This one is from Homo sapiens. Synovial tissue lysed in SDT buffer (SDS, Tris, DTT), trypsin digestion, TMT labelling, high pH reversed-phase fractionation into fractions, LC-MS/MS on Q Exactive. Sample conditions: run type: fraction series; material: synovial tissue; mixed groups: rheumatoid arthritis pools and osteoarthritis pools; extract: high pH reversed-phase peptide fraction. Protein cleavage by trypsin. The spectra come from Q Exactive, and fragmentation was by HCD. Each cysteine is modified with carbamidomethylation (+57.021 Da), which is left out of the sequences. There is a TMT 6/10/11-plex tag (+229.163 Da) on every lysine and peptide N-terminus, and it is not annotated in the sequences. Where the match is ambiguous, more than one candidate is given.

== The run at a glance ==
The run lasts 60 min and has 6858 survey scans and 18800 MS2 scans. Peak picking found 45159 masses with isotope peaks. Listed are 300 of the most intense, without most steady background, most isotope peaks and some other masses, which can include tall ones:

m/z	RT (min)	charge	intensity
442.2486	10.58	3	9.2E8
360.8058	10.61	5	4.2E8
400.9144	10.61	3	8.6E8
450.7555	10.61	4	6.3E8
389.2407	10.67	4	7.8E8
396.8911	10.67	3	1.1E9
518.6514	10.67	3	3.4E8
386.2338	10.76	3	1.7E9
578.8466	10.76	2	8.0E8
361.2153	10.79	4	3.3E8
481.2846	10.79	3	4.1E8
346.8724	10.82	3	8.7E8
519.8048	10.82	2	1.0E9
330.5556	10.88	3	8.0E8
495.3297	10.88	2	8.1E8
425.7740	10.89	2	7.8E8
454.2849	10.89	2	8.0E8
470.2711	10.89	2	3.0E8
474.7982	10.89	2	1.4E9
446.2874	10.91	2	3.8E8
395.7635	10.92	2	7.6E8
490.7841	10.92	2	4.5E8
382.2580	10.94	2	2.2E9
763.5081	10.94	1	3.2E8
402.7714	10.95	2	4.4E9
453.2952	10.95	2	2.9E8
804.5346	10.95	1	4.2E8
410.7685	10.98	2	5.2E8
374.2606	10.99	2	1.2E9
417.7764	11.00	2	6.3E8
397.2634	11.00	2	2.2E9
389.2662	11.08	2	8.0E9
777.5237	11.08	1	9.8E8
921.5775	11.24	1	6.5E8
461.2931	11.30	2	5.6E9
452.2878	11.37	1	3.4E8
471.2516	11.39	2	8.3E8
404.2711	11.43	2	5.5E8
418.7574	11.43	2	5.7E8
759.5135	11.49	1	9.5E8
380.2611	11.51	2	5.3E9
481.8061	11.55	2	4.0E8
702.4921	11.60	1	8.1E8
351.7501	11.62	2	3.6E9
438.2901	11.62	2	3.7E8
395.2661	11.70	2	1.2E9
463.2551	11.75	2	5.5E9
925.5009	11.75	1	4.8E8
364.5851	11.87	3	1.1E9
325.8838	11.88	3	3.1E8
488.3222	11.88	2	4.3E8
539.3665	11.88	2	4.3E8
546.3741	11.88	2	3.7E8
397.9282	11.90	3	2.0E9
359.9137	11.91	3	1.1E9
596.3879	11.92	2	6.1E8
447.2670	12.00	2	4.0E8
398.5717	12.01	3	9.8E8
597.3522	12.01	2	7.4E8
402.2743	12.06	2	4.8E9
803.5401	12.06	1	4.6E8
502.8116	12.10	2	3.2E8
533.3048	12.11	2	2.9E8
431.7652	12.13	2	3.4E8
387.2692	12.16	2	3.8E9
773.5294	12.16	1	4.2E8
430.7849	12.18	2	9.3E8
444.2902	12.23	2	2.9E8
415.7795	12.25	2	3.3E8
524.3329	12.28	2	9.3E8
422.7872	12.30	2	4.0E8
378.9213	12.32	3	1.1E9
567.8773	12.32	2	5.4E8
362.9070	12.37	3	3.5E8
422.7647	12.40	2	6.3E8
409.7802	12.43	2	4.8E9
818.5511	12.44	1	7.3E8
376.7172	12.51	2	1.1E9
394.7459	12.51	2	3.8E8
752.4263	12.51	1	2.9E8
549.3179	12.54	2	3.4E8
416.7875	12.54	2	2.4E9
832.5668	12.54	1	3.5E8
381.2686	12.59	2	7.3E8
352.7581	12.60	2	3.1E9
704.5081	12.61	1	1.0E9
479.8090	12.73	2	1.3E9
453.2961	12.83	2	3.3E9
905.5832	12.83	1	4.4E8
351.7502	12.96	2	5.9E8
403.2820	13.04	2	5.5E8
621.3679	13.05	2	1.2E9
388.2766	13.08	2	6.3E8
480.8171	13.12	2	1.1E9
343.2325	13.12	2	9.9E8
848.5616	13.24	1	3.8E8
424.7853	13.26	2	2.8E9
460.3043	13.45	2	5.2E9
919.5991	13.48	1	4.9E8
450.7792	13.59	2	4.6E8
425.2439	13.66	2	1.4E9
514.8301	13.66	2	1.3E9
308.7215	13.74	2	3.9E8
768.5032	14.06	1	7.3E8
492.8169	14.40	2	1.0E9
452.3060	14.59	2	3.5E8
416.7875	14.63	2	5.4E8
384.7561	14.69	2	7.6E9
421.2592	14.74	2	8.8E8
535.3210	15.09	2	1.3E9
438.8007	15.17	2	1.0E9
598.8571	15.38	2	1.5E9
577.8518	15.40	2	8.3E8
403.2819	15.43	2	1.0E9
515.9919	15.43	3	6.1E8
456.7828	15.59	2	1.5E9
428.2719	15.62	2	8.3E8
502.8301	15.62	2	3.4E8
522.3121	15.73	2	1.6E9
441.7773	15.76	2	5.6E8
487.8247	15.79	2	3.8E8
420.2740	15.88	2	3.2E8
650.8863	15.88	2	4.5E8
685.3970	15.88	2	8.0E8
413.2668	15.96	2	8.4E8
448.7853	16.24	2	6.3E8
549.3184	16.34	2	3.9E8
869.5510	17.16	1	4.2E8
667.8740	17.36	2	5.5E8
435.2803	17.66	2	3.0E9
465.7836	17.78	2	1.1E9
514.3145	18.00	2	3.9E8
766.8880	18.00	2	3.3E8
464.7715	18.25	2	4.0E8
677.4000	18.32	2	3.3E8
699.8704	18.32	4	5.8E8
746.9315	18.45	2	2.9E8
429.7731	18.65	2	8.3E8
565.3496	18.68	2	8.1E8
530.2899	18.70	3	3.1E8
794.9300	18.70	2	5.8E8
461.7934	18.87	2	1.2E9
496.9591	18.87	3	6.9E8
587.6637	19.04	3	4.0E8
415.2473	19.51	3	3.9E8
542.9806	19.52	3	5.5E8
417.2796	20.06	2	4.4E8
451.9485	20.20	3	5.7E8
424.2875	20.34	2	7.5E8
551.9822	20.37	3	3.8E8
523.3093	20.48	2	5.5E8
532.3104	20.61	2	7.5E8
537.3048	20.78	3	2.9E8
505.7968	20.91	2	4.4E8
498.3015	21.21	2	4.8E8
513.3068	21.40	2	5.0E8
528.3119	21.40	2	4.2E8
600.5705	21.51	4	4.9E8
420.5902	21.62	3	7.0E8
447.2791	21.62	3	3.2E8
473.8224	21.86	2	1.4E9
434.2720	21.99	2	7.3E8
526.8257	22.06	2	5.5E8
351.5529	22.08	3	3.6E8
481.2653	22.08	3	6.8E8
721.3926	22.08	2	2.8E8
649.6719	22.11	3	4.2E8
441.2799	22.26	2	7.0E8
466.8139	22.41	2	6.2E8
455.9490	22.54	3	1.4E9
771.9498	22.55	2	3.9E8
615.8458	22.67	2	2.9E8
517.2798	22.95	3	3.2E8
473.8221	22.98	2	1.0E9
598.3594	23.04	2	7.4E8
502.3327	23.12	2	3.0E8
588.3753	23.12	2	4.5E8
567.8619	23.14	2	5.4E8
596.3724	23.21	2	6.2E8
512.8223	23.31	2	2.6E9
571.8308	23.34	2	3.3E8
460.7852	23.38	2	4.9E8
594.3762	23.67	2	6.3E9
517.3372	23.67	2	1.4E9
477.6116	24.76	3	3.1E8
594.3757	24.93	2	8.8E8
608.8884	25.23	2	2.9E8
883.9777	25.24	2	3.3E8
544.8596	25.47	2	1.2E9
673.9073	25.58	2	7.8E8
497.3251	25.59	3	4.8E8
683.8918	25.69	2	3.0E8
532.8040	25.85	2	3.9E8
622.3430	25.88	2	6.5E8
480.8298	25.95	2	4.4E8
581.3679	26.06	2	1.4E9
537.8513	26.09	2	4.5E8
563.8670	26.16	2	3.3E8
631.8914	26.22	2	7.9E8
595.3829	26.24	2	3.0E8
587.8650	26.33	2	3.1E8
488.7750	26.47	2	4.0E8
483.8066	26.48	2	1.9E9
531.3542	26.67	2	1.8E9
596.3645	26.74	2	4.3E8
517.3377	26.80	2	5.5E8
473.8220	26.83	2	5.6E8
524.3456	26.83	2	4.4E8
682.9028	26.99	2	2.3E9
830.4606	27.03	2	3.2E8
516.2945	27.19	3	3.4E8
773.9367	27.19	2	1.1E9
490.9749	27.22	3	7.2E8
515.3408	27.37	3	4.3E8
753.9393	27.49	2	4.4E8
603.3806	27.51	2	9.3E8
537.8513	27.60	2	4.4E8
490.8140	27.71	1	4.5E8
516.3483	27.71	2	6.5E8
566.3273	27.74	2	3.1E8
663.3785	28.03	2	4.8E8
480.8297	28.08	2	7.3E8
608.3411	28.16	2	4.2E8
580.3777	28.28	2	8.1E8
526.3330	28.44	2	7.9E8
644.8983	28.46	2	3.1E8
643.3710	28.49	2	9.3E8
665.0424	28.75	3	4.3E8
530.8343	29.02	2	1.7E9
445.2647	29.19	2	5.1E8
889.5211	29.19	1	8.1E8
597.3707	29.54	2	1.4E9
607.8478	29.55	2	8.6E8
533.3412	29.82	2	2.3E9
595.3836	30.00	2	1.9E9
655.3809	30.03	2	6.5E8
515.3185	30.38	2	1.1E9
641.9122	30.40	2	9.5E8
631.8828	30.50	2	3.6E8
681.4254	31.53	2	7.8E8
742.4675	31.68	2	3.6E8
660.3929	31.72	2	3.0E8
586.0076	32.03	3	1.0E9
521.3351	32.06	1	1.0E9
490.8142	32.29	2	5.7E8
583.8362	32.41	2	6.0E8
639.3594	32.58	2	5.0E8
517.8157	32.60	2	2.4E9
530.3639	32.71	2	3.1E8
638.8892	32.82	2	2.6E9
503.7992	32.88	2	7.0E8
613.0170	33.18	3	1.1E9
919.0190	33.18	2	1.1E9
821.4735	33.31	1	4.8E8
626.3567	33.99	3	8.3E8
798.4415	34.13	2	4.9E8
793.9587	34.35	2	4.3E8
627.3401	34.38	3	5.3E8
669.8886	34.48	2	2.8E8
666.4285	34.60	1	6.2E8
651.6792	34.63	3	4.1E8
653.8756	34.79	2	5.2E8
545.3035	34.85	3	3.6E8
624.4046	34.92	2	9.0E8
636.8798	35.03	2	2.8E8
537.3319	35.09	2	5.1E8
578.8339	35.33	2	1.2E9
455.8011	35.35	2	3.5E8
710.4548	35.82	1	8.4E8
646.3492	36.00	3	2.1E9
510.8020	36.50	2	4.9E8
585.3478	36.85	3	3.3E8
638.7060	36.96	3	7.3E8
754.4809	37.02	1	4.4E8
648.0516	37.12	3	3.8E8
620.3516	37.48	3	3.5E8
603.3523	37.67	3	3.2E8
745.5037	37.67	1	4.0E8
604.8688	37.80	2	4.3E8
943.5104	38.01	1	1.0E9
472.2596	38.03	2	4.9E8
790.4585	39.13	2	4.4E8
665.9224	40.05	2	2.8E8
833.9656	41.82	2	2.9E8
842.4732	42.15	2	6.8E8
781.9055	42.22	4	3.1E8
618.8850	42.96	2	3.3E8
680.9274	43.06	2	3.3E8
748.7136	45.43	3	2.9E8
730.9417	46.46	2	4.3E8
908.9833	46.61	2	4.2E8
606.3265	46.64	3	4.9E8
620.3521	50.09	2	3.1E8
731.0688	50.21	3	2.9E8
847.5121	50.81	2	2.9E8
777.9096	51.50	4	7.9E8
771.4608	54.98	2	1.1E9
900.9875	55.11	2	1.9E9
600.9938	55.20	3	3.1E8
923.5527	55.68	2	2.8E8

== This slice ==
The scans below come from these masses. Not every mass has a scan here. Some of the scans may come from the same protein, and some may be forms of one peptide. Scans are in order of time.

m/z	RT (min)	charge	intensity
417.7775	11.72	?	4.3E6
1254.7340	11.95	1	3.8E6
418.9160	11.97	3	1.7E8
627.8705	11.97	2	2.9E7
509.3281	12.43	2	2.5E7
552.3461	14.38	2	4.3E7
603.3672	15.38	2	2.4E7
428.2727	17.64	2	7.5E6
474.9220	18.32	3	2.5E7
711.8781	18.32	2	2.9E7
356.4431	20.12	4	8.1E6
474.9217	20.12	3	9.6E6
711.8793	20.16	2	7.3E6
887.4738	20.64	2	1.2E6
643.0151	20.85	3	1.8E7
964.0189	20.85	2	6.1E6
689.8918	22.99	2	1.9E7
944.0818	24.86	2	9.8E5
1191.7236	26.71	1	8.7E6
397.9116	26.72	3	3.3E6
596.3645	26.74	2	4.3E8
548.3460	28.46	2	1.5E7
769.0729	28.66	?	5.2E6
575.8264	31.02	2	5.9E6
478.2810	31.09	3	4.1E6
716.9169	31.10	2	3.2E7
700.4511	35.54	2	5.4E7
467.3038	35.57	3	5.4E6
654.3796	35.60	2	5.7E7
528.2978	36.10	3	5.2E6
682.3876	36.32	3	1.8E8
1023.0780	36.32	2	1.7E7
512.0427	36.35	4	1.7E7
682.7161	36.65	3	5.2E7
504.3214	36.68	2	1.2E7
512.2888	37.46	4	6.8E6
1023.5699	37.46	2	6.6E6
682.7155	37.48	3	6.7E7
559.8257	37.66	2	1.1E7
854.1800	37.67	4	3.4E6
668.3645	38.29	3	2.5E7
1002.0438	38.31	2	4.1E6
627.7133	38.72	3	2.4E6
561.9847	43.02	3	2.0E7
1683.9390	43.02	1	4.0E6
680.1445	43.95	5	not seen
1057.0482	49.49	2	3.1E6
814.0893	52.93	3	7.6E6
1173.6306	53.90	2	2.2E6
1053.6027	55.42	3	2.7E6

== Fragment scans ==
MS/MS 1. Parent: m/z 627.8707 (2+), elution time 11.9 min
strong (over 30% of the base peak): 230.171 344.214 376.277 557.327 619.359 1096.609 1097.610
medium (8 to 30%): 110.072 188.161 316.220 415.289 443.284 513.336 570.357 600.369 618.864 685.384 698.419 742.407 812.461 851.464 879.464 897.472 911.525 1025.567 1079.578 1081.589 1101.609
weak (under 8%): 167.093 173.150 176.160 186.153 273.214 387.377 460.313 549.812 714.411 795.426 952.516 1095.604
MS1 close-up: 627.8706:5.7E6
Candidate peptides:
  NVNAGGHK (confident)
Protein: Non-selective voltage-gated ion channel VDAC1 (VDAC1, P21796)
Ions assigned:
imm H	110.072
tag ion	230.171
a1	316.220
b1	344.214
y1	376.277
a2	415.289
b2	443.284
y2	513.336
b3	557.327
y3	570.357
p-18^2+	618.864
p-17^2+	619.359
b5	685.384
y5	698.419
a6	714.411
b6	742.407
y6-17	795.426
y6	812.461
b7	879.464
y7	911.525

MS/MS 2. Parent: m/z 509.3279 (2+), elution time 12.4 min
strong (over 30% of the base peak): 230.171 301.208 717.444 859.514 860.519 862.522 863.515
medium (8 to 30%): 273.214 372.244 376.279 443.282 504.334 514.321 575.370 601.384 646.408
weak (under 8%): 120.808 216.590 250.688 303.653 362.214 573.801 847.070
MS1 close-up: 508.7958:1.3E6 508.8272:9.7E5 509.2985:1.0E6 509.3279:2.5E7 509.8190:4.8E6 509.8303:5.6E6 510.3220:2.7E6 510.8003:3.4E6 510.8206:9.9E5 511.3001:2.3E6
Candidate peptides:
  AAAAGAK (confident)
Protein: Histone H1.4 (H1-4, P10412)
Ions assigned:
tag ion	230.171
a1	273.214
b1	301.208
b2	372.244
y1	376.279
b3	443.282
y3	504.334
b4	514.321
y4	575.370
y5	646.408
y6	717.444

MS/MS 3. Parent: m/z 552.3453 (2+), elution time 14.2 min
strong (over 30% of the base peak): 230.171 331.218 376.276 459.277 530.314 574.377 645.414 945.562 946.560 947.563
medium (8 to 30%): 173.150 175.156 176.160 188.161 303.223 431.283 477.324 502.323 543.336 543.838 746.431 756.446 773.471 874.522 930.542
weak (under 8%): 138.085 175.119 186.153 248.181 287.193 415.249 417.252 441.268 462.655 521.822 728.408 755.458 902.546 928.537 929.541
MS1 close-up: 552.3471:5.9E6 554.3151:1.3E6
Candidate peptides:
  TGAATPK (possible)
  TGAAPTK (unlikely)
Protein: Histone H1.4 (H1-4, P10412), if the peptide is right
Ions assigned, assuming the first:
tag ion	230.171
a1	303.223
b1	331.218
y1	376.276
a3	431.283
b3-18	441.268
b3	459.277
b4	530.314
p-18^2+	543.336
y3	574.377
y4	645.414
b6	728.408
y6-18	755.458
y6-17	756.446
y6	773.471

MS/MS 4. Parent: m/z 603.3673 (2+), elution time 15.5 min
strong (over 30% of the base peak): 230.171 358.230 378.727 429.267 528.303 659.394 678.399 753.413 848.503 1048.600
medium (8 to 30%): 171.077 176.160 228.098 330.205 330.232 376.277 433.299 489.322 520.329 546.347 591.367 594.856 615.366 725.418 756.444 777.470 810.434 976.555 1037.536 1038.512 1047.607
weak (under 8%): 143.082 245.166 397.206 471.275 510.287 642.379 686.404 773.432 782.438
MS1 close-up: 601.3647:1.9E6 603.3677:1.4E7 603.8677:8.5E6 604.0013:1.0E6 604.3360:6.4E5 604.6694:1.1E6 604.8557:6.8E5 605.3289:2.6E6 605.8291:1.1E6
Candidate peptides:
  QAVSASGK (confident)
Protein: Cytochrome b-c1 complex subunit 7 (UQCRB, P14927)
Ions assigned:
tag ion	230.171
a1	330.232
b1	358.230
y1	376.277
b2	429.267
y2	433.299
y3	520.329
y4	591.367
p-17^2+	594.856
b4	615.366
y5	678.399
b5	686.404
b6	773.432
y6	777.470
y7	848.503

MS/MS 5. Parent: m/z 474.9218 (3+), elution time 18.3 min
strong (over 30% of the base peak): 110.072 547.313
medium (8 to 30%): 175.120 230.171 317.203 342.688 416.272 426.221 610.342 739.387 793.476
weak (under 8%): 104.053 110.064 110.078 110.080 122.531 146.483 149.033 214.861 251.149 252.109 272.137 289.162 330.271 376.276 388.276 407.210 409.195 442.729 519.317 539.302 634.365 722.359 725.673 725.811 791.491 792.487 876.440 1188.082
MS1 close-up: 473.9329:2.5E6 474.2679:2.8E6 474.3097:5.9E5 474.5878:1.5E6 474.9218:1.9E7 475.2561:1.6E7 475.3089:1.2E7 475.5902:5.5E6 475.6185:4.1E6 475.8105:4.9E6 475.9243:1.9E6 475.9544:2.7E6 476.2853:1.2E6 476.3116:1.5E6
Candidate peptides:
  SVMHEALHNR (confident)
Protein: Immunoglobulin heavy constant gamma 3 (IGHG3, P01860)
Ions assigned:
imm M	104.053
imm H	110.072
y1	175.120
tag ion	230.171
LH internal	251.149
HN internal	252.109
y2-17	272.137
y2	289.162
b1	317.203
b4^2+	342.688
a2	388.276
b5^2+	407.210
y3-17	409.195
b2	416.272
y3	426.221
b6^2+	442.729
a3	519.317
y4	539.302
b3	547.313
y5	610.342
y6-17	722.359
y6	739.387
y7	876.440

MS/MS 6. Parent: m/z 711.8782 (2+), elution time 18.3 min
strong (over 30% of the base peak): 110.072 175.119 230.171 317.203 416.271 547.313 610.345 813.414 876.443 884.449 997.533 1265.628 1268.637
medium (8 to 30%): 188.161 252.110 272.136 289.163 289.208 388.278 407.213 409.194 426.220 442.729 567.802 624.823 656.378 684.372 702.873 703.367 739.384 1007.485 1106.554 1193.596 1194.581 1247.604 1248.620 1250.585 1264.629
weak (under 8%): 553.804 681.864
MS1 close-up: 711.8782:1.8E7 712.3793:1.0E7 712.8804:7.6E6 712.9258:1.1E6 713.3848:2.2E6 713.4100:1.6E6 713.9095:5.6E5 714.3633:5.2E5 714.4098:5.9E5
The same neutral mass as scan 5, at another charge and at about the same time. Shared peaks include scan 5's b5^2+, b6^2+, y1, y2, y3, y5, y6 and y7.
Candidate peptides:
  SVMHEALHNR (confident)
Protein: Immunoglobulin heavy constant gamma 3 (IGHG3, P01860)
Ions assigned:
imm H	110.072
y1	175.119
tag ion	230.171
HN internal	252.110
y2-17	272.136
y2	289.163
a1	289.208
b1	317.203
a2	388.278
b5^2+	407.213
y3-17	409.194
b2	416.271
y3	426.220
b6^2+	442.729
b3	547.313
b8^2+	567.802
y5	610.345
b9^2+	624.823
a4	656.378
b4	684.372
p-18^2+	702.873
p-17^2+	703.367
y6	739.384
b5	813.414
y7	876.443
b6	884.449
b7	997.533
y8	1007.485
y9	1106.554

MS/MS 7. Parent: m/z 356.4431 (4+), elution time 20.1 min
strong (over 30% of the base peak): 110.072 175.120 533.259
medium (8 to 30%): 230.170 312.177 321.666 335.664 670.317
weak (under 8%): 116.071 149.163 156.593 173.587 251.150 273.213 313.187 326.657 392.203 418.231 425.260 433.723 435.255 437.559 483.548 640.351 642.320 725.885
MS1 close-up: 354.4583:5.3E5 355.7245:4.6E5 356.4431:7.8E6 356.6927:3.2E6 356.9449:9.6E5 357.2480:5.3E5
Candidate peptides:
  MGDHLTNLHR (confident)
Protein: Ferritin light chain (FTL, P02792)
Ions assigned:
imm H	110.072
y2^2+	156.593
y1	175.120
tag ion	230.170
HL internal	251.150
y2	312.177
b4-18^2+	326.657
b4^2+	335.664
b5^2+	392.203
b2	418.231
y3	425.260
b6-18^2+	433.723
b3	533.259
y5	640.351
a4	642.320
b4	670.317

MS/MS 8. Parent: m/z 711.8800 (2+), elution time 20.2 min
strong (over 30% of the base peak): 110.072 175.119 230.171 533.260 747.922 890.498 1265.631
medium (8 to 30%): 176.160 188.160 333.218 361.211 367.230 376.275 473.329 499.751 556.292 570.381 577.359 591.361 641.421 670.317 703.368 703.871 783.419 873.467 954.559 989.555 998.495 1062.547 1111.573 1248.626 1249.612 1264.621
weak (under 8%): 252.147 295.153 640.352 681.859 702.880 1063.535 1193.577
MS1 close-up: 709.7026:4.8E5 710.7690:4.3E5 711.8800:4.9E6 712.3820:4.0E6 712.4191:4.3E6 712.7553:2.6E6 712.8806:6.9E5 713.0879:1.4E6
Same neutral mass as scan 7, at another charge and at about the same time. The peaks in common include that scan's b3, b4, y1 and y5.
Candidate peptides:
  MGDHLTNLHR (confident)
Protein: Ferritin light chain (FTL, P02792)
Ions assigned:
imm H	110.072
y1	175.119
tag ion	230.171
y2-17	295.153
a1	333.218
b1	361.211
b7^2+	499.751
b3	533.260
b8^2+	556.292
y5	640.352
b4	670.317
p-17^2+	703.368
p-17^2+ isotope	703.871
y7-17	873.467
y7	890.498
b7	998.495
y9	1062.547
b8	1111.573

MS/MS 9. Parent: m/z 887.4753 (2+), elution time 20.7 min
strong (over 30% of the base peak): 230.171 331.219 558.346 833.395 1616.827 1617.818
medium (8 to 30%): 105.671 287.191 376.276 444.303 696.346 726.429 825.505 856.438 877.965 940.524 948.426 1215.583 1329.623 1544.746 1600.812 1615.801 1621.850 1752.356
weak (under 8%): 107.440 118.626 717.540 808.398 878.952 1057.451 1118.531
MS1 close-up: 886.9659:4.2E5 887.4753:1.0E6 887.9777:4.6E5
Candidate peptides:
  TINPAVDHCCK via the M+1 peak (probable)
Protein: Afamin (AFM, P43652)
Ions assigned:
tag ion	230.171
b1	331.219
y1	376.276
b2	444.303
b3	558.346
b5	726.429
b6	825.505
y4	833.395
p-18^2+	877.965
b7	940.524
y5	948.426
y7	1118.531
y8	1215.583
y9	1329.623

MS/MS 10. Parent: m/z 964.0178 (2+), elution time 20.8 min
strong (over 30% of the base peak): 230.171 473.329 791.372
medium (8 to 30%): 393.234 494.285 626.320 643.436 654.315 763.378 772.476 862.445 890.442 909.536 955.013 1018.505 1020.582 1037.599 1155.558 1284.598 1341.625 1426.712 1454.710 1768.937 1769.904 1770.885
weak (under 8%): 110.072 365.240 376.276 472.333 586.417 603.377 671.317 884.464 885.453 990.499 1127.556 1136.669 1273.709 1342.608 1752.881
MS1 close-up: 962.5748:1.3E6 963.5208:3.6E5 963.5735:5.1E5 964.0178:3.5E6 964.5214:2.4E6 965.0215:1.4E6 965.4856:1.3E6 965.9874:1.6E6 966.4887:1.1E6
Candidate peptides:
  YTCHVQHEGLPK (confident)
Protein: HLA class I histocompatibility antigen, A alpha chain (HLA-A, P04439) (or a close relative)
Ions assigned:
imm H	110.072
tag ion	230.171
a1	365.240
y1	376.276
b1	393.234
y2	473.329
b2	494.285
y3	586.417
a3	626.320
y4	643.436
b3	654.315
b9^2+	671.317
a4	763.378
y5	772.476
b4	791.372
a5	862.445
b5	890.442
y6	909.536
p-18^2+	955.013
a6	990.499
b6	1018.505
y7-17	1020.582
y7	1037.599
y8	1136.669
b7	1155.558
y9	1273.709
b8	1284.598
b9	1341.625
a10	1426.712
b10	1454.710

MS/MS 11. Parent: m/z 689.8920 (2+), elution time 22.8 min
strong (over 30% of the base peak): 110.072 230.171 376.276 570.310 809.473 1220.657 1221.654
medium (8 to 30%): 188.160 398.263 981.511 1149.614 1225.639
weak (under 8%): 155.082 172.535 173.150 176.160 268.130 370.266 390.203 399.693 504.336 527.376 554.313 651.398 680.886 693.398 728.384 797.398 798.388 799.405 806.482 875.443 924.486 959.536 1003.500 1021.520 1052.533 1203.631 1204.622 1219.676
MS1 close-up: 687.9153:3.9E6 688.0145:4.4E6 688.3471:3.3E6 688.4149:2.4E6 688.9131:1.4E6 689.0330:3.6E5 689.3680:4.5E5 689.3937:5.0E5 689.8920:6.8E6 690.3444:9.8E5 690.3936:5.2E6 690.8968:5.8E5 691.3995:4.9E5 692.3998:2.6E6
Candidate peptides:
  PAGDGTFQK (confident)
Protein: HLA class I histocompatibility antigen, A alpha chain (HLA-A, P04439) (or a close relative)
Ions assigned:
tag ion	230.171
a2	370.266
y1	376.276
b2	398.263
y2	504.336
b4	570.310
y3	651.398
p-18^2+	680.886
b6	728.384
y5	809.473
b7	875.443
y6	924.486
y7	981.511
b8	1003.500

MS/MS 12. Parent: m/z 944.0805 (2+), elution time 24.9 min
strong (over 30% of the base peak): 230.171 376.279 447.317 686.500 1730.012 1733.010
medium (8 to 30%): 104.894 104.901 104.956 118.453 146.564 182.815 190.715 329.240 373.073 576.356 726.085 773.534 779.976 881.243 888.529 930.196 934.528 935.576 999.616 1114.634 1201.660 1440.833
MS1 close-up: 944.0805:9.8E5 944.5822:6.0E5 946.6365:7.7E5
Candidate peptides:
  VKSPELQAEAK (confident)
Protein: Apolipoprotein A-II (APOA2, P02652)
Ions assigned:
tag ion	230.171
b1	329.240
y1	376.279
y2	447.317
y3	576.356
b2	686.500
b3	773.534
y10^2+	779.976
y6	888.529
p-17^2+	935.576
b5	999.616
y8	1114.634
y9	1201.660
b9	1440.833

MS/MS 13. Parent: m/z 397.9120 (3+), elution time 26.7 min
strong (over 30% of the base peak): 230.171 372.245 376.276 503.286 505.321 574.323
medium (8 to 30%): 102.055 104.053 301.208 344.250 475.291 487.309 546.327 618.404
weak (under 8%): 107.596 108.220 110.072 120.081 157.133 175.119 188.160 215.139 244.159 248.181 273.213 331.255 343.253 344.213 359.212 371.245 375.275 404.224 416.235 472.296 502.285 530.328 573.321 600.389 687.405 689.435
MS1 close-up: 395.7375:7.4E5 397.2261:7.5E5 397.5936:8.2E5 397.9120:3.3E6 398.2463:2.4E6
Candidate peptides:
  AAMALEK (confident)
Protein: Ferritin light chain (FTL, P02792)
Ions assigned:
imm E	102.055
imm M	104.053
tag ion	230.171
y2-18^2+	244.159
a1	273.213
b1	301.208
a2	344.250
b2	372.245
y1	376.276
a3	475.291
y2-18	487.309
b3	503.286
y2	505.321
a4	546.327
b4	574.323
y3-18	600.389
y3	618.404
b5	687.405
y4	689.435

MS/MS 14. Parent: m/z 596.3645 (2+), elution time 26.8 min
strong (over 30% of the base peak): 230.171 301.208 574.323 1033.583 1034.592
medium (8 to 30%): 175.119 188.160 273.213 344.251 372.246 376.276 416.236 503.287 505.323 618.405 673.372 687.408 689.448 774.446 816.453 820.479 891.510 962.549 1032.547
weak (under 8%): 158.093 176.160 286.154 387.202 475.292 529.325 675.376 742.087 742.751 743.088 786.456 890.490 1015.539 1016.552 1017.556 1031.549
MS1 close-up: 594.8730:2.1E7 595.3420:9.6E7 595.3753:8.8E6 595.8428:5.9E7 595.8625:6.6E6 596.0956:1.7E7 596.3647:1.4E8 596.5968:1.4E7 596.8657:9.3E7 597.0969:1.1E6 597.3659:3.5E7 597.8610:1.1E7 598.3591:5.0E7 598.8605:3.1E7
The same neutral mass as scan 13, in a different charge state and at about the same time. Shared peaks include scan 13's b2, b3, b4, b5, y1, y2, y3 and y4.
Candidate peptides:
  AAMALEK (confident)
Protein: Ferritin light chain (FTL, P02792)
Ions assigned:
tag ion	230.171
a1	273.213
b1	301.208
a2	344.251
b2	372.246
y1	376.276
a3	475.292
b3	503.287
y2	505.323
b4	574.323
y3	618.405
b5	687.408
y4	689.448
b6	816.453
y5	820.479

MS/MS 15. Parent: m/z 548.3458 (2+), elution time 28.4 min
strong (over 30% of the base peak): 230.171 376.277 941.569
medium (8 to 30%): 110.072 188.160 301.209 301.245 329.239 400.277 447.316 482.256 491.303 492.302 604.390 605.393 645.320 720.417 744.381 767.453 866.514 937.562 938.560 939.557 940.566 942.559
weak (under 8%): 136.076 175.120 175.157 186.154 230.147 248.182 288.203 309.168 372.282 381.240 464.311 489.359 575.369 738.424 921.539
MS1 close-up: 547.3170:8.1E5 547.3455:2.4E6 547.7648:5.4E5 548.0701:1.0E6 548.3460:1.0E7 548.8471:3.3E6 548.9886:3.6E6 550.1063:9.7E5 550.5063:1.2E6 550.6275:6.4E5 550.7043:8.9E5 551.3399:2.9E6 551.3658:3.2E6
Candidate peptides: unassigned

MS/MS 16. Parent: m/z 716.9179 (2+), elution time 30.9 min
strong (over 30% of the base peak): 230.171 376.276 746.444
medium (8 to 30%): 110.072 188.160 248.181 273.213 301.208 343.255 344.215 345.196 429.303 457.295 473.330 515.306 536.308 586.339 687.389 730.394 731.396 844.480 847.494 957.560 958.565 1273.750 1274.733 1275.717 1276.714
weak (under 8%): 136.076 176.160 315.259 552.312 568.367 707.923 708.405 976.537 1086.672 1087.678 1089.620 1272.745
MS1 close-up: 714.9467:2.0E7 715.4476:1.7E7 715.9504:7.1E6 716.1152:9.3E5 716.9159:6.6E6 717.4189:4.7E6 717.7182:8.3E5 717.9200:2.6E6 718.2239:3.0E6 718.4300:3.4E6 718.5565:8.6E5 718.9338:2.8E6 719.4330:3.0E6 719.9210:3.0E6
Candidate peptides:
  NLETPLCK (confident)
Protein: Adenylate kinase 2, mitochondrial (AK2, P54819)
Ions assigned:
tag ion	230.171
b1	344.215
y1	376.276
a2	429.303
b2	457.295
y2	536.308
b3	586.339
b4	687.389
p-17^2+	708.405
y4	746.444
y5	847.494
y6	976.537
y7	1089.620

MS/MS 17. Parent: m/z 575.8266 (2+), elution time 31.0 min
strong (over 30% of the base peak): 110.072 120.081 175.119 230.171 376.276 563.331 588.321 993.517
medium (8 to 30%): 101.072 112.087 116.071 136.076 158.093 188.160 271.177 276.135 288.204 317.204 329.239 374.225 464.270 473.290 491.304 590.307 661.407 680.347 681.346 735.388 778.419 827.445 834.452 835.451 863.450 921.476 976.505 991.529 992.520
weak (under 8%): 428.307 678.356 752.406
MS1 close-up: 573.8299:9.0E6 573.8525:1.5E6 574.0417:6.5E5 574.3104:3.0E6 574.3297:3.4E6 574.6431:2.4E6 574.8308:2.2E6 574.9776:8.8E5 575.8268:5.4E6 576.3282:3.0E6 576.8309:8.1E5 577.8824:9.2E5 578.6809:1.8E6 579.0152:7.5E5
Candidate peptides:
  SGVDFQLR (confident)
Protein: Alpha-1B-glycoprotein (A1BG, P04217)
Ions assigned:
imm Q	101.072
imm R-17	112.087
imm F	120.081
y1-17	158.093
y1	175.119
tag ion	230.171
y2-17	271.177
FQ internal	276.135
y2	288.204
b1	317.204
b2	374.225
b3	473.290
y4	563.331
b4	588.321
y5	678.356
b5	735.388
y7	834.452
a6	835.451
b6	863.450

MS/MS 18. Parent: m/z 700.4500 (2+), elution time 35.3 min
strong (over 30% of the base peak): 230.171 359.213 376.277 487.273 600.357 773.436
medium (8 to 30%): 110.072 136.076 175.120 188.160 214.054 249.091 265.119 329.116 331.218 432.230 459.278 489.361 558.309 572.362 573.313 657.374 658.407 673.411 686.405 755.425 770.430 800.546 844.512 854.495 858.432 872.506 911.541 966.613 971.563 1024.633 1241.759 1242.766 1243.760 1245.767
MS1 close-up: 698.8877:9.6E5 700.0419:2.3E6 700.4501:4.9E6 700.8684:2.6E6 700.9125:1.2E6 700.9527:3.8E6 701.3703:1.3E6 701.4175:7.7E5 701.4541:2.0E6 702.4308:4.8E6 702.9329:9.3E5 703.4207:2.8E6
Candidate peptides:
  EQLTPLIK (confident)
Protein: Apolipoprotein A-II (APOA2, P02652)
Ions assigned:
tag ion	230.171
a1	331.218
b1	359.213
y1	376.277
a2	459.278
b2	487.273
y2	489.361
a3	572.362
b3	600.357
y5	800.546
b6	911.541
b7	1024.633

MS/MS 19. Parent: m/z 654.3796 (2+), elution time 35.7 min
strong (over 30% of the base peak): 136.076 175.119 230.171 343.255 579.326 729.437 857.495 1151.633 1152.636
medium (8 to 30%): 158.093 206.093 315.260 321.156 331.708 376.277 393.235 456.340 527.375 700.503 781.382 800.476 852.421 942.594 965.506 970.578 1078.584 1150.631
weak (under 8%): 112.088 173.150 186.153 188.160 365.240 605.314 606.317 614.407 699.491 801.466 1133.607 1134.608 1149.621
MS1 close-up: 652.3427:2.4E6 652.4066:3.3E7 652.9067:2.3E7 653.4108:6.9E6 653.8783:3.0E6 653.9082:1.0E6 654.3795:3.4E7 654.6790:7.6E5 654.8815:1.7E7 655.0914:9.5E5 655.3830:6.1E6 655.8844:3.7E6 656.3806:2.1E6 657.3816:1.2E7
Candidate peptides:
  LLASDAGLYR (confident)
Protein: Versican core protein (VCAN, P13611)
Ions assigned:
imm R-17	112.088
imm Y	136.076
y1-17	158.093
y1	175.119
tag ion	230.171
a1	315.260
y2-17	321.156
b1	343.255
b2	456.340
b3	527.375
y5	579.326
b4	614.407
b5	729.437
y7	781.382
b6	800.476
y8	852.421
b7	857.495
y9	965.506
b8	970.578

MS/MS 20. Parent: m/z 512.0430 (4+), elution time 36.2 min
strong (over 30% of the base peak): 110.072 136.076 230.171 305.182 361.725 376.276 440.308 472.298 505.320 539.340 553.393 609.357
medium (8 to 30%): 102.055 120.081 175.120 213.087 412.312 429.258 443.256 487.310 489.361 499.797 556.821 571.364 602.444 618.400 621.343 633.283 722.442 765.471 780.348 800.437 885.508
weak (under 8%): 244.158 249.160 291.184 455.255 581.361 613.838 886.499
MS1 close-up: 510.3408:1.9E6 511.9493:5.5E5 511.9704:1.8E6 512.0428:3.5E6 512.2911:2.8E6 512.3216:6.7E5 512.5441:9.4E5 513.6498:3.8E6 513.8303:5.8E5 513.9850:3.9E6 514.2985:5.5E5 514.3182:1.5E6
Candidate peptides:
  LEHLYLNNNSIEK (confident)
Protein: Prolargin (PRELP, P51888)
Ions assigned:
imm E	102.055
imm H	110.072
imm Y	136.076
tag ion	230.171
y2-18^2+	244.158
b3^2+	305.182
b4^2+	361.725
y1	376.276
b5^2+	443.256
b2	472.298
y2-18	487.310
b6^2+	499.797
y2	505.320
b7^2+	556.821
a3	581.361
b3	609.357
b8^2+	613.838
y3	618.400
b4	722.442
b5	885.508

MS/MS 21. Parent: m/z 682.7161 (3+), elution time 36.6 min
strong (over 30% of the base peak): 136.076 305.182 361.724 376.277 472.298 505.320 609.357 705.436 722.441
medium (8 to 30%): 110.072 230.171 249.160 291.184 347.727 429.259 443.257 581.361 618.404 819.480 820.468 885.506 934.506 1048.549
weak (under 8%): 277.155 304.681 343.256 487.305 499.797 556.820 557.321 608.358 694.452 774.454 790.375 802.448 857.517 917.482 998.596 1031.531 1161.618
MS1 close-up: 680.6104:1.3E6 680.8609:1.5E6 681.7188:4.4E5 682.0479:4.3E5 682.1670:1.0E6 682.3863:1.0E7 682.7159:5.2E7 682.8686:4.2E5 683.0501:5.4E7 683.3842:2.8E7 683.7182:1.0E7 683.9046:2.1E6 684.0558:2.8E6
Relative to scan 20, this peptide measures about 0.98 Da heavier. The peaks in common include that scan's b4^2+, b5, b5^2+, b6^2+, b7^2+, y1, y2 and y3.
Candidate peptides:
  LEHLYLNNN[Deamidated]SIEK (likely)
  LEHLYLNN[Deamidated]NSIEK (unlikely)
Protein: Prolargin (PRELP, P51888)
Ions assigned, assuming the first:
imm H	110.072
imm Y	136.076
tag ion	230.171
LY-28 internal	249.160
LY internal	277.155
b3^2+	305.182
b1	343.256
b4^2+	361.724
y1	376.277
b5^2+	443.257
b2	472.298
y2-18	487.305
b6^2+	499.797
y2	505.320
b7^2+	556.820
b7^2+ isotope	557.321
a3	581.361
b3	609.357
y3	618.404
a4	694.452
y4	705.436
b4	722.441
y5-18	802.448
y5	820.468
b5	885.506
y6-17	917.482
y6	934.506
b6	998.596
y7-17	1031.531
y7	1048.549

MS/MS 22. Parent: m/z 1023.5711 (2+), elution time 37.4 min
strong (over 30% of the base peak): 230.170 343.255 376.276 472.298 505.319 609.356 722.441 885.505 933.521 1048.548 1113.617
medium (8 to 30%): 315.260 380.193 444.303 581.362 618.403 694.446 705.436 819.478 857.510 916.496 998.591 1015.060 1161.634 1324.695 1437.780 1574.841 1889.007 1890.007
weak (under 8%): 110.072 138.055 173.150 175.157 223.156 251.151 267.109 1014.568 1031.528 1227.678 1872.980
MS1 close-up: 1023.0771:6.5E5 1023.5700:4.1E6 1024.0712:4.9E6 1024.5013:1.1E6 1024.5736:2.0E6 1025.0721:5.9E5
Relative to scan 20, this peptide measures about 0.98 Da heavier. The peaks in common include scan 20's b2, b3, b4, b5, y1, y2 and y3.
Candidate peptides:
  LEHLYLN[Deamidated]NNSIEK (confident)
Protein: Prolargin (PRELP, P51888)
Ions assigned:
imm H	110.072
HL-28 internal	223.156
tag ion	230.170
HL internal	251.151
EH internal	267.109
a1	315.260
b1	343.255
y1	376.276
EHL internal	380.193
a2	444.303
b2	472.298
y2	505.319
a3	581.362
b3	609.356
y3	618.403
a4	694.446
y4	705.436
b4	722.441
y5	819.478
a5	857.510
b5	885.505
y6-17	916.496
y6	933.521
b6	998.591
p-18^2+	1014.568
p-17^2+	1015.060
y7-17	1031.528
y7	1048.548
b7	1113.617
y8	1161.634
y9	1324.695
y10	1437.780
y11	1574.841

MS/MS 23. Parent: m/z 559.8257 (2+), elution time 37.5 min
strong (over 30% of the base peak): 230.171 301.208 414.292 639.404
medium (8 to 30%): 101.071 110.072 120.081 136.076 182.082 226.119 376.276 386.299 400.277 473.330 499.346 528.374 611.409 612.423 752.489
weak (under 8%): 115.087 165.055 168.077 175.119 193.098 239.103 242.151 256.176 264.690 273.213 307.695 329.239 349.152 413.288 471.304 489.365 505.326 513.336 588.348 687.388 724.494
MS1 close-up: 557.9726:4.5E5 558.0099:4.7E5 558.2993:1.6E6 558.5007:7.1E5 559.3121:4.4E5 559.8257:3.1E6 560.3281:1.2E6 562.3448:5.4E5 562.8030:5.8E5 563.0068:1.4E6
Candidate peptides:
  AIPQLQGY (confident)
Protein: Large ribosomal subunit protein eL6 (RPL6, Q02878)
Ions assigned:
imm Q	101.071
imm Y	136.076
y1	182.082
PQ internal	226.119
tag ion	230.171
y2	239.103
QL internal	242.151
a1	273.213
b1	301.208
y3-18	349.152
a2	386.299
b2	414.292
a4	611.409
b4	639.404
a5	724.494
b5	752.489

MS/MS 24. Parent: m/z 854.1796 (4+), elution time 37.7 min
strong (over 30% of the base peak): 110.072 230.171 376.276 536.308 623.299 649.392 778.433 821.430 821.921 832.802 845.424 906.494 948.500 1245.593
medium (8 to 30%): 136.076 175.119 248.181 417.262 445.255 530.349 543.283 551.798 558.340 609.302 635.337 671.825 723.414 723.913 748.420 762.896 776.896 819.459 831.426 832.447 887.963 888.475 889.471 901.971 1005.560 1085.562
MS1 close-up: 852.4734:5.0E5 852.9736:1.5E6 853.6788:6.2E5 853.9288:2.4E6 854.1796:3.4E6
Candidate peptides:
  QNYLAEHCPPLHIP[Oxidation]GSMSEVQELCK via the M+2 peak (likely)
  QNYLAEHCPPLHIPGSM[Oxidation]SEVQELCK via the M+2 peak (unlikely)
Protein: Troponin I, fast skeletal muscle (TNNI2, P48788)
Ions assigned, assuming the first:
imm H	110.072
imm Y	136.076
tag ion	230.171
y1	376.276
PPLH internal	445.255
y2	536.308
b7^2+	543.283
PPLHI internal	558.340
b8^2+	623.299
b3	635.337
y3	649.392
b9^2+	671.825
b4	748.420
b11^2+	776.896
y4	778.433
b5	819.459
b12^2+	845.424
y5-18	888.475
y5-17	889.471
b13^2+	901.971
y5	906.494
b6	948.500
y6	1005.560
b7	1085.562
b8	1245.593

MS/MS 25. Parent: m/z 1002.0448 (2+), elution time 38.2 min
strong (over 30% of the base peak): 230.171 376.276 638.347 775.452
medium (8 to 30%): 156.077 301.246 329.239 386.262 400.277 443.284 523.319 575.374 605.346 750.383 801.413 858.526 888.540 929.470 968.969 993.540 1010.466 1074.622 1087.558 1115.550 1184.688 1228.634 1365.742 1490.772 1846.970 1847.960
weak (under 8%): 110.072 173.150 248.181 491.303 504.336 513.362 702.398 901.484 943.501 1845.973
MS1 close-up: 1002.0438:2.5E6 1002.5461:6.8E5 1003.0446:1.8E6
Candidate peptides:
  VGHDYQWIGLNDK (confident)
Protein: Versican core protein (VCAN, P13611)
Ions assigned:
imm H	110.072
tag ion	230.171
a1	301.246
b1	329.239
y1	376.276
b2	386.262
y2	491.303
b3	523.319
y3	605.346
b4	638.347
y5	775.452
b5	801.413
y6	888.540
b6	929.470
y7	1074.622
a7	1087.558
b7	1115.550
b8	1228.634
y9	1365.742

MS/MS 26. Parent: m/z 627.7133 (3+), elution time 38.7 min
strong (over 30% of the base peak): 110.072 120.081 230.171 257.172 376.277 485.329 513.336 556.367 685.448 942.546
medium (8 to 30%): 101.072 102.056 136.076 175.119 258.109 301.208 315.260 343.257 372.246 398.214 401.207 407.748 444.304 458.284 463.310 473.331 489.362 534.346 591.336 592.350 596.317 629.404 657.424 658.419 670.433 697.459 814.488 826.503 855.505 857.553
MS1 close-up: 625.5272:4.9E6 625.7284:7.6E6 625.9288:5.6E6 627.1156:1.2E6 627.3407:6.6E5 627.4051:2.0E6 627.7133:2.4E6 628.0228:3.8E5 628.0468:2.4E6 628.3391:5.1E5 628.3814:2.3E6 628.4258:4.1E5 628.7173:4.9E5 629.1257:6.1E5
Candidate peptides:
  ITLQEQIEAIHK (confident)
Protein: Splicing factor 3A subunit 1 (SF3A1, Q15459)
Ions assigned:
imm Q	101.072
imm E	102.056
imm H	110.072
tag ion	230.171
y2^2+	257.172
QE internal	258.109
a1	315.260
b1	343.257
y1	376.277
b2	444.304
y2	513.336
b4	685.448
y4	697.459
b5	814.488
y5	826.503
b6	942.546

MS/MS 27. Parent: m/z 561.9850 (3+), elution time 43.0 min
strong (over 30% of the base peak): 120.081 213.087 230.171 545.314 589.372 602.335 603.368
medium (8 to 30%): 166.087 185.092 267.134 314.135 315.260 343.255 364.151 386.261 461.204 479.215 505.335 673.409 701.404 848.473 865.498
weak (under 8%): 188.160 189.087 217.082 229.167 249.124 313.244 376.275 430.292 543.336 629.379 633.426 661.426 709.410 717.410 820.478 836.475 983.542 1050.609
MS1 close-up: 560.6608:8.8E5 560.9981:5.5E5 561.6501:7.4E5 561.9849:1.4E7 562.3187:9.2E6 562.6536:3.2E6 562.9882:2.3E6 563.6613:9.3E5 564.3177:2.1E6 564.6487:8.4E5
Candidate peptides:
  LSDGVFKPDTF (confident)
Protein: Prolargin (PRELP, P51888)
Ions assigned:
imm F	120.081
y1	166.087
PD-28 internal	185.092
DT-28 internal	189.087
PD internal	213.087
DT internal	217.082
tag ion	230.171
y2-18	249.124
y2	267.134
PDT internal	314.135
a1	315.260
b1	343.255
y3-18	364.151
y4-18	461.204
y4	479.215
FK internal	505.335
b3	545.314
b4	602.335
b7^2+	603.368
GVFK internal	661.426
a5	673.409
b5	701.404
b9^2+	709.410
FKPD internal	717.410
a6	820.478
y5	836.475
b6	848.473
y6	983.542

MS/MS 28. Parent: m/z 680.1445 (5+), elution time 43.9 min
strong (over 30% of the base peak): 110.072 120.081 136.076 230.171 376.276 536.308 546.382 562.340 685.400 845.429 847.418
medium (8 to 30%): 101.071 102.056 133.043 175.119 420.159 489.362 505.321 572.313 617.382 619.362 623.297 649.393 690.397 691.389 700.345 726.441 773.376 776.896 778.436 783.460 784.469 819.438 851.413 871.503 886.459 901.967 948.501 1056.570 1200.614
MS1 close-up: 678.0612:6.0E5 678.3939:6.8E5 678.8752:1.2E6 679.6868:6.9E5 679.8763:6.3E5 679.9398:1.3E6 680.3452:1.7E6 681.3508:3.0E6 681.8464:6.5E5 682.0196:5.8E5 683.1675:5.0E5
Candidate peptides:
  QNYLAEHCPPLHIPGSMSEVQELCK via the M+1 peak (likely)
  QNYLAEHCPPLHIPGSMSEVQ[Deamidated]ELCK (unlikely)
Protein: Troponin I, fast skeletal muscle (TNNI2, P48788)
Ions assigned, assuming the first:
imm Q	101.071
imm E	102.056
imm H	110.072
imm C(cam)	133.043
imm Y	136.076
tag ion	230.171
y1	376.276
y2	536.308
b8^2+	623.297
y3	649.393
b11^2+	776.896
y4	778.436
b12^2+	845.429
b13^2+	901.967
b6	948.501

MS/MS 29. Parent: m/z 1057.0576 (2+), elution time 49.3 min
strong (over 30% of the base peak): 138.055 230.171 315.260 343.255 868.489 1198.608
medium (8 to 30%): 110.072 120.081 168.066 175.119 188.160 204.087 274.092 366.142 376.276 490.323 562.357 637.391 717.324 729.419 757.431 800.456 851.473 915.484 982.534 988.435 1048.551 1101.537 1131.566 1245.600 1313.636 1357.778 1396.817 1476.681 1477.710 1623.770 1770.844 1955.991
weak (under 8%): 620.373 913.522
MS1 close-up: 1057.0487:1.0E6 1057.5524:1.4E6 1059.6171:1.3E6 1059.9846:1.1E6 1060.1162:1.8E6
Candidate peptides:
  NEEDAAELVALAQAVNAR (probable)
Protein: Ubiquitin-like modifier-activating enzyme 1 (UBA1, P22314)
Ions assigned:
y1	175.119
tag ion	230.171
b4	717.324
y9	913.522
b7	988.435
p-17^2+	1048.551
b8	1101.537
y14	1396.817

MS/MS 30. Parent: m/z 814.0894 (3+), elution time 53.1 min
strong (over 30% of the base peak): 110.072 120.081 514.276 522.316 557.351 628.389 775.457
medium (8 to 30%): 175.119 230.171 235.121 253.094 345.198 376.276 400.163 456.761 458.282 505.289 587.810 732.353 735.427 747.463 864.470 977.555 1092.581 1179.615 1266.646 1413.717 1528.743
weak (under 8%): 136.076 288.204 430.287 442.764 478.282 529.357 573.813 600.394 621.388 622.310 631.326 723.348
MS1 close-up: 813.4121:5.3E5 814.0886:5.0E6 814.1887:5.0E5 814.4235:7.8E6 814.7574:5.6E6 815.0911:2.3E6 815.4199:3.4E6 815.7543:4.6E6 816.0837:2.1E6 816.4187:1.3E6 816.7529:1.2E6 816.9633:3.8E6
Candidate peptides:
  DLVAFHDFSSDLENVPHLR (confident)
Protein: Prolargin (PRELP, P51888)
Ions assigned:
imm H	110.072
imm F	120.081
y1	175.119
tag ion	230.171
PH internal	235.121
HD internal	253.094
y2	288.204
b1	345.198
FHD internal	400.163
a2	430.287
b6^2+	456.761
b2	458.282
y4-17	505.289
b7^2+	514.276
y4	522.316
a3	529.357
b3	557.351
b8^2+	587.810
a4	600.394
y5	621.388
b4	628.389
b9^2+	631.326
b11-18^2+	723.348
b11^2+	732.353
y6	735.427
a5	747.463
b5	775.457
y7	864.470
y8	977.555
y9	1092.581
y10	1179.615
y11	1266.646
y12	1413.717
y13	1528.743

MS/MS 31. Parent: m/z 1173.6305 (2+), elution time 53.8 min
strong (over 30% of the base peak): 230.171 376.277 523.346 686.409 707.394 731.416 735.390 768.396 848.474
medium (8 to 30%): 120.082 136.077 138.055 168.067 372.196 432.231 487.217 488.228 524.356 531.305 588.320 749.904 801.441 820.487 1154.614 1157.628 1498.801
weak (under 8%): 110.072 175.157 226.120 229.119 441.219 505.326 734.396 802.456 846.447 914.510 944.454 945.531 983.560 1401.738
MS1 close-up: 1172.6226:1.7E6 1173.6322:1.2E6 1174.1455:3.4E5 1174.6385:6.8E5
Candidate peptides:
  SDVGFLPPFPTLDPEEK (probable)
Protein: Afamin (AFM, P43652)
Ions assigned:
imm F	120.082
LD internal	229.119
tag ion	230.171
y1	376.277
b2	432.231
b4	588.320
a5	707.394
y4	731.416
b5	735.390
y11^2+	749.904
y5	846.447
b6	848.474
b7	945.531
y8	1157.628
y10	1401.738
y11	1498.801

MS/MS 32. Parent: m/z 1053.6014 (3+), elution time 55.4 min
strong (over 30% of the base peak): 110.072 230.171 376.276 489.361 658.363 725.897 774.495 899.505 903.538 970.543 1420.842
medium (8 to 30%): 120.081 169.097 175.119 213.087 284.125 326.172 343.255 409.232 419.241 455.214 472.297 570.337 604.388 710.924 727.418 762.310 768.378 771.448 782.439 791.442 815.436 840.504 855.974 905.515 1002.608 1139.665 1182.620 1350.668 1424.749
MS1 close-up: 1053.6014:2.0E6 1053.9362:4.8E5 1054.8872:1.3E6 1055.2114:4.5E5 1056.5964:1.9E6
Candidate peptides: not identified

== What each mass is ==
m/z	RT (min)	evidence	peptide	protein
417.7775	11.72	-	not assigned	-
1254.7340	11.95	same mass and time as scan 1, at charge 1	NVNAGGHK	VDAC1
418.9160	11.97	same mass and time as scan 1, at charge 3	NVNAGGHK	VDAC1
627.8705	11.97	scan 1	NVNAGGHK	VDAC1
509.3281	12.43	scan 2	AAAAGAK	H1-4
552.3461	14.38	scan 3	TGAATPK (only a guess)	H1-4, if the peptide is right
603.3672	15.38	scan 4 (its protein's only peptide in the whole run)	QAVSASGK	UQCRB (rests on one peptide)
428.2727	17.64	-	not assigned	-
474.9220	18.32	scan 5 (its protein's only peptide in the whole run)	SVMHEALHNR	IGHG3 (rests on one peptide)
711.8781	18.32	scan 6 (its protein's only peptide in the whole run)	SVMHEALHNR	IGHG3 (rests on one peptide)
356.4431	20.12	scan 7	MGDHLTNLHR	FTL
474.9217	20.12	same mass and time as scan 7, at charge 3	MGDHLTNLHR	FTL
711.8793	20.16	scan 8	MGDHLTNLHR	FTL
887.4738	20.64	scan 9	TINPAVDHCCK via the M+1 peak	AFM
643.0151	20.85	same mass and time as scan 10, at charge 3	YTCHVQHEGLPK	HLA-A (or a close relative)
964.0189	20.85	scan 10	YTCHVQHEGLPK	HLA-A (or a close relative)
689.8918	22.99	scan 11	PAGDGTFQK	HLA-A (or a close relative)
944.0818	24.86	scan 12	VKSPELQAEAK	APOA2
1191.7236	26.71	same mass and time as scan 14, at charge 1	AAMALEK	FTL
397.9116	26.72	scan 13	AAMALEK	FTL
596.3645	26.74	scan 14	AAMALEK	FTL
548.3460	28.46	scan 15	not assigned	-
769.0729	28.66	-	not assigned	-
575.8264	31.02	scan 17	SGVDFQLR	A1BG
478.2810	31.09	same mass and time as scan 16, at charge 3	NLETPLCK	AK2
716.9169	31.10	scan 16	NLETPLCK	AK2
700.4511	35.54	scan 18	EQLTPLIK	APOA2
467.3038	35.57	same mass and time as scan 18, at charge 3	EQLTPLIK	APOA2
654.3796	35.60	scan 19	LLASDAGLYR	VCAN
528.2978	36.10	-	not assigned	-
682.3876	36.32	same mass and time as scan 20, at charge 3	LEHLYLNNNSIEK	PRELP
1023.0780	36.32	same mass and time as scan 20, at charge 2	LEHLYLNNNSIEK	PRELP
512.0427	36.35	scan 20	LEHLYLNNNSIEK	PRELP
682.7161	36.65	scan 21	LEHLYLNNN[Deamidated]SIEK (site uncertain)	PRELP
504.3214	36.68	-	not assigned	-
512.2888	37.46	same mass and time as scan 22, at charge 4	LEHLYLN[Deamidated]NNSIEK	PRELP
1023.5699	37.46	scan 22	LEHLYLN[Deamidated]NNSIEK	PRELP
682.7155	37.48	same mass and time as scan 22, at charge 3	LEHLYLN[Deamidated]NNSIEK	PRELP
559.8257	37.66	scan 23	AIPQLQGY	RPL6
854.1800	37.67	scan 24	QNYLAEHCPPLHIP[Oxidation]GSMSEVQELCK via the M+2 peak (site uncertain)	TNNI2
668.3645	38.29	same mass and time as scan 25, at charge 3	VGHDYQWIGLNDK	VCAN
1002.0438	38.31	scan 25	VGHDYQWIGLNDK	VCAN
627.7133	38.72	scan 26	ITLQEQIEAIHK	SF3A1
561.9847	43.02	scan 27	LSDGVFKPDTF	PRELP
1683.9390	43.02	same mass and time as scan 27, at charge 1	LSDGVFKPDTF	PRELP
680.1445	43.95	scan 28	QNYLAEHCPPLHIPGSMSEVQELCK via the M+1 peak (uncertain)	TNNI2
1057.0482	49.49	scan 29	NEEDAAELVALAQAVNAR	UBA1
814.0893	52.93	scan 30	DLVAFHDFSSDLENVPHLR	PRELP
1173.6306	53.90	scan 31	SDVGFLPPFPTLDPEEK	AFM
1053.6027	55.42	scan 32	not assigned	-

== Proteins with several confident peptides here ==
- Scans 7, 8, 13 and 14: 2 peptides of Ferritin light chain (FTL, P02792). These scans cover residues 99-105 and 145-154 of its 175 residues.
- Scans 9 and 31: 2 peptides of Afamin (AFM, P43652). These scans cover residues 131-147 and 490-500 of its 599 residues.
- Scans 10 and 11: 2 peptides of HLA class I histocompatibility antigen, A alpha chain (HLA-A, P04439). These scans cover residues 259-267 and 281-292 of its 365 residues. Each could also come from a close relative.
- Scans 12 and 18: 2 peptides of Apolipoprotein A-II (APOA2, P02652). These scans cover residues 52-62 and 70-77 of its 100 residues.
- Scans 19 and 25: 2 peptides of Versican core protein (VCAN, P13611). These scans cover residues 120-129 and 3219-3231 of its 3396 residues.
- Scans 20, 21, 22, 27 and 30: 3 peptides of Prolargin (PRELP, P51888). These scans cover residues 207-217, 313-325 and 335-353 of its 382 residues.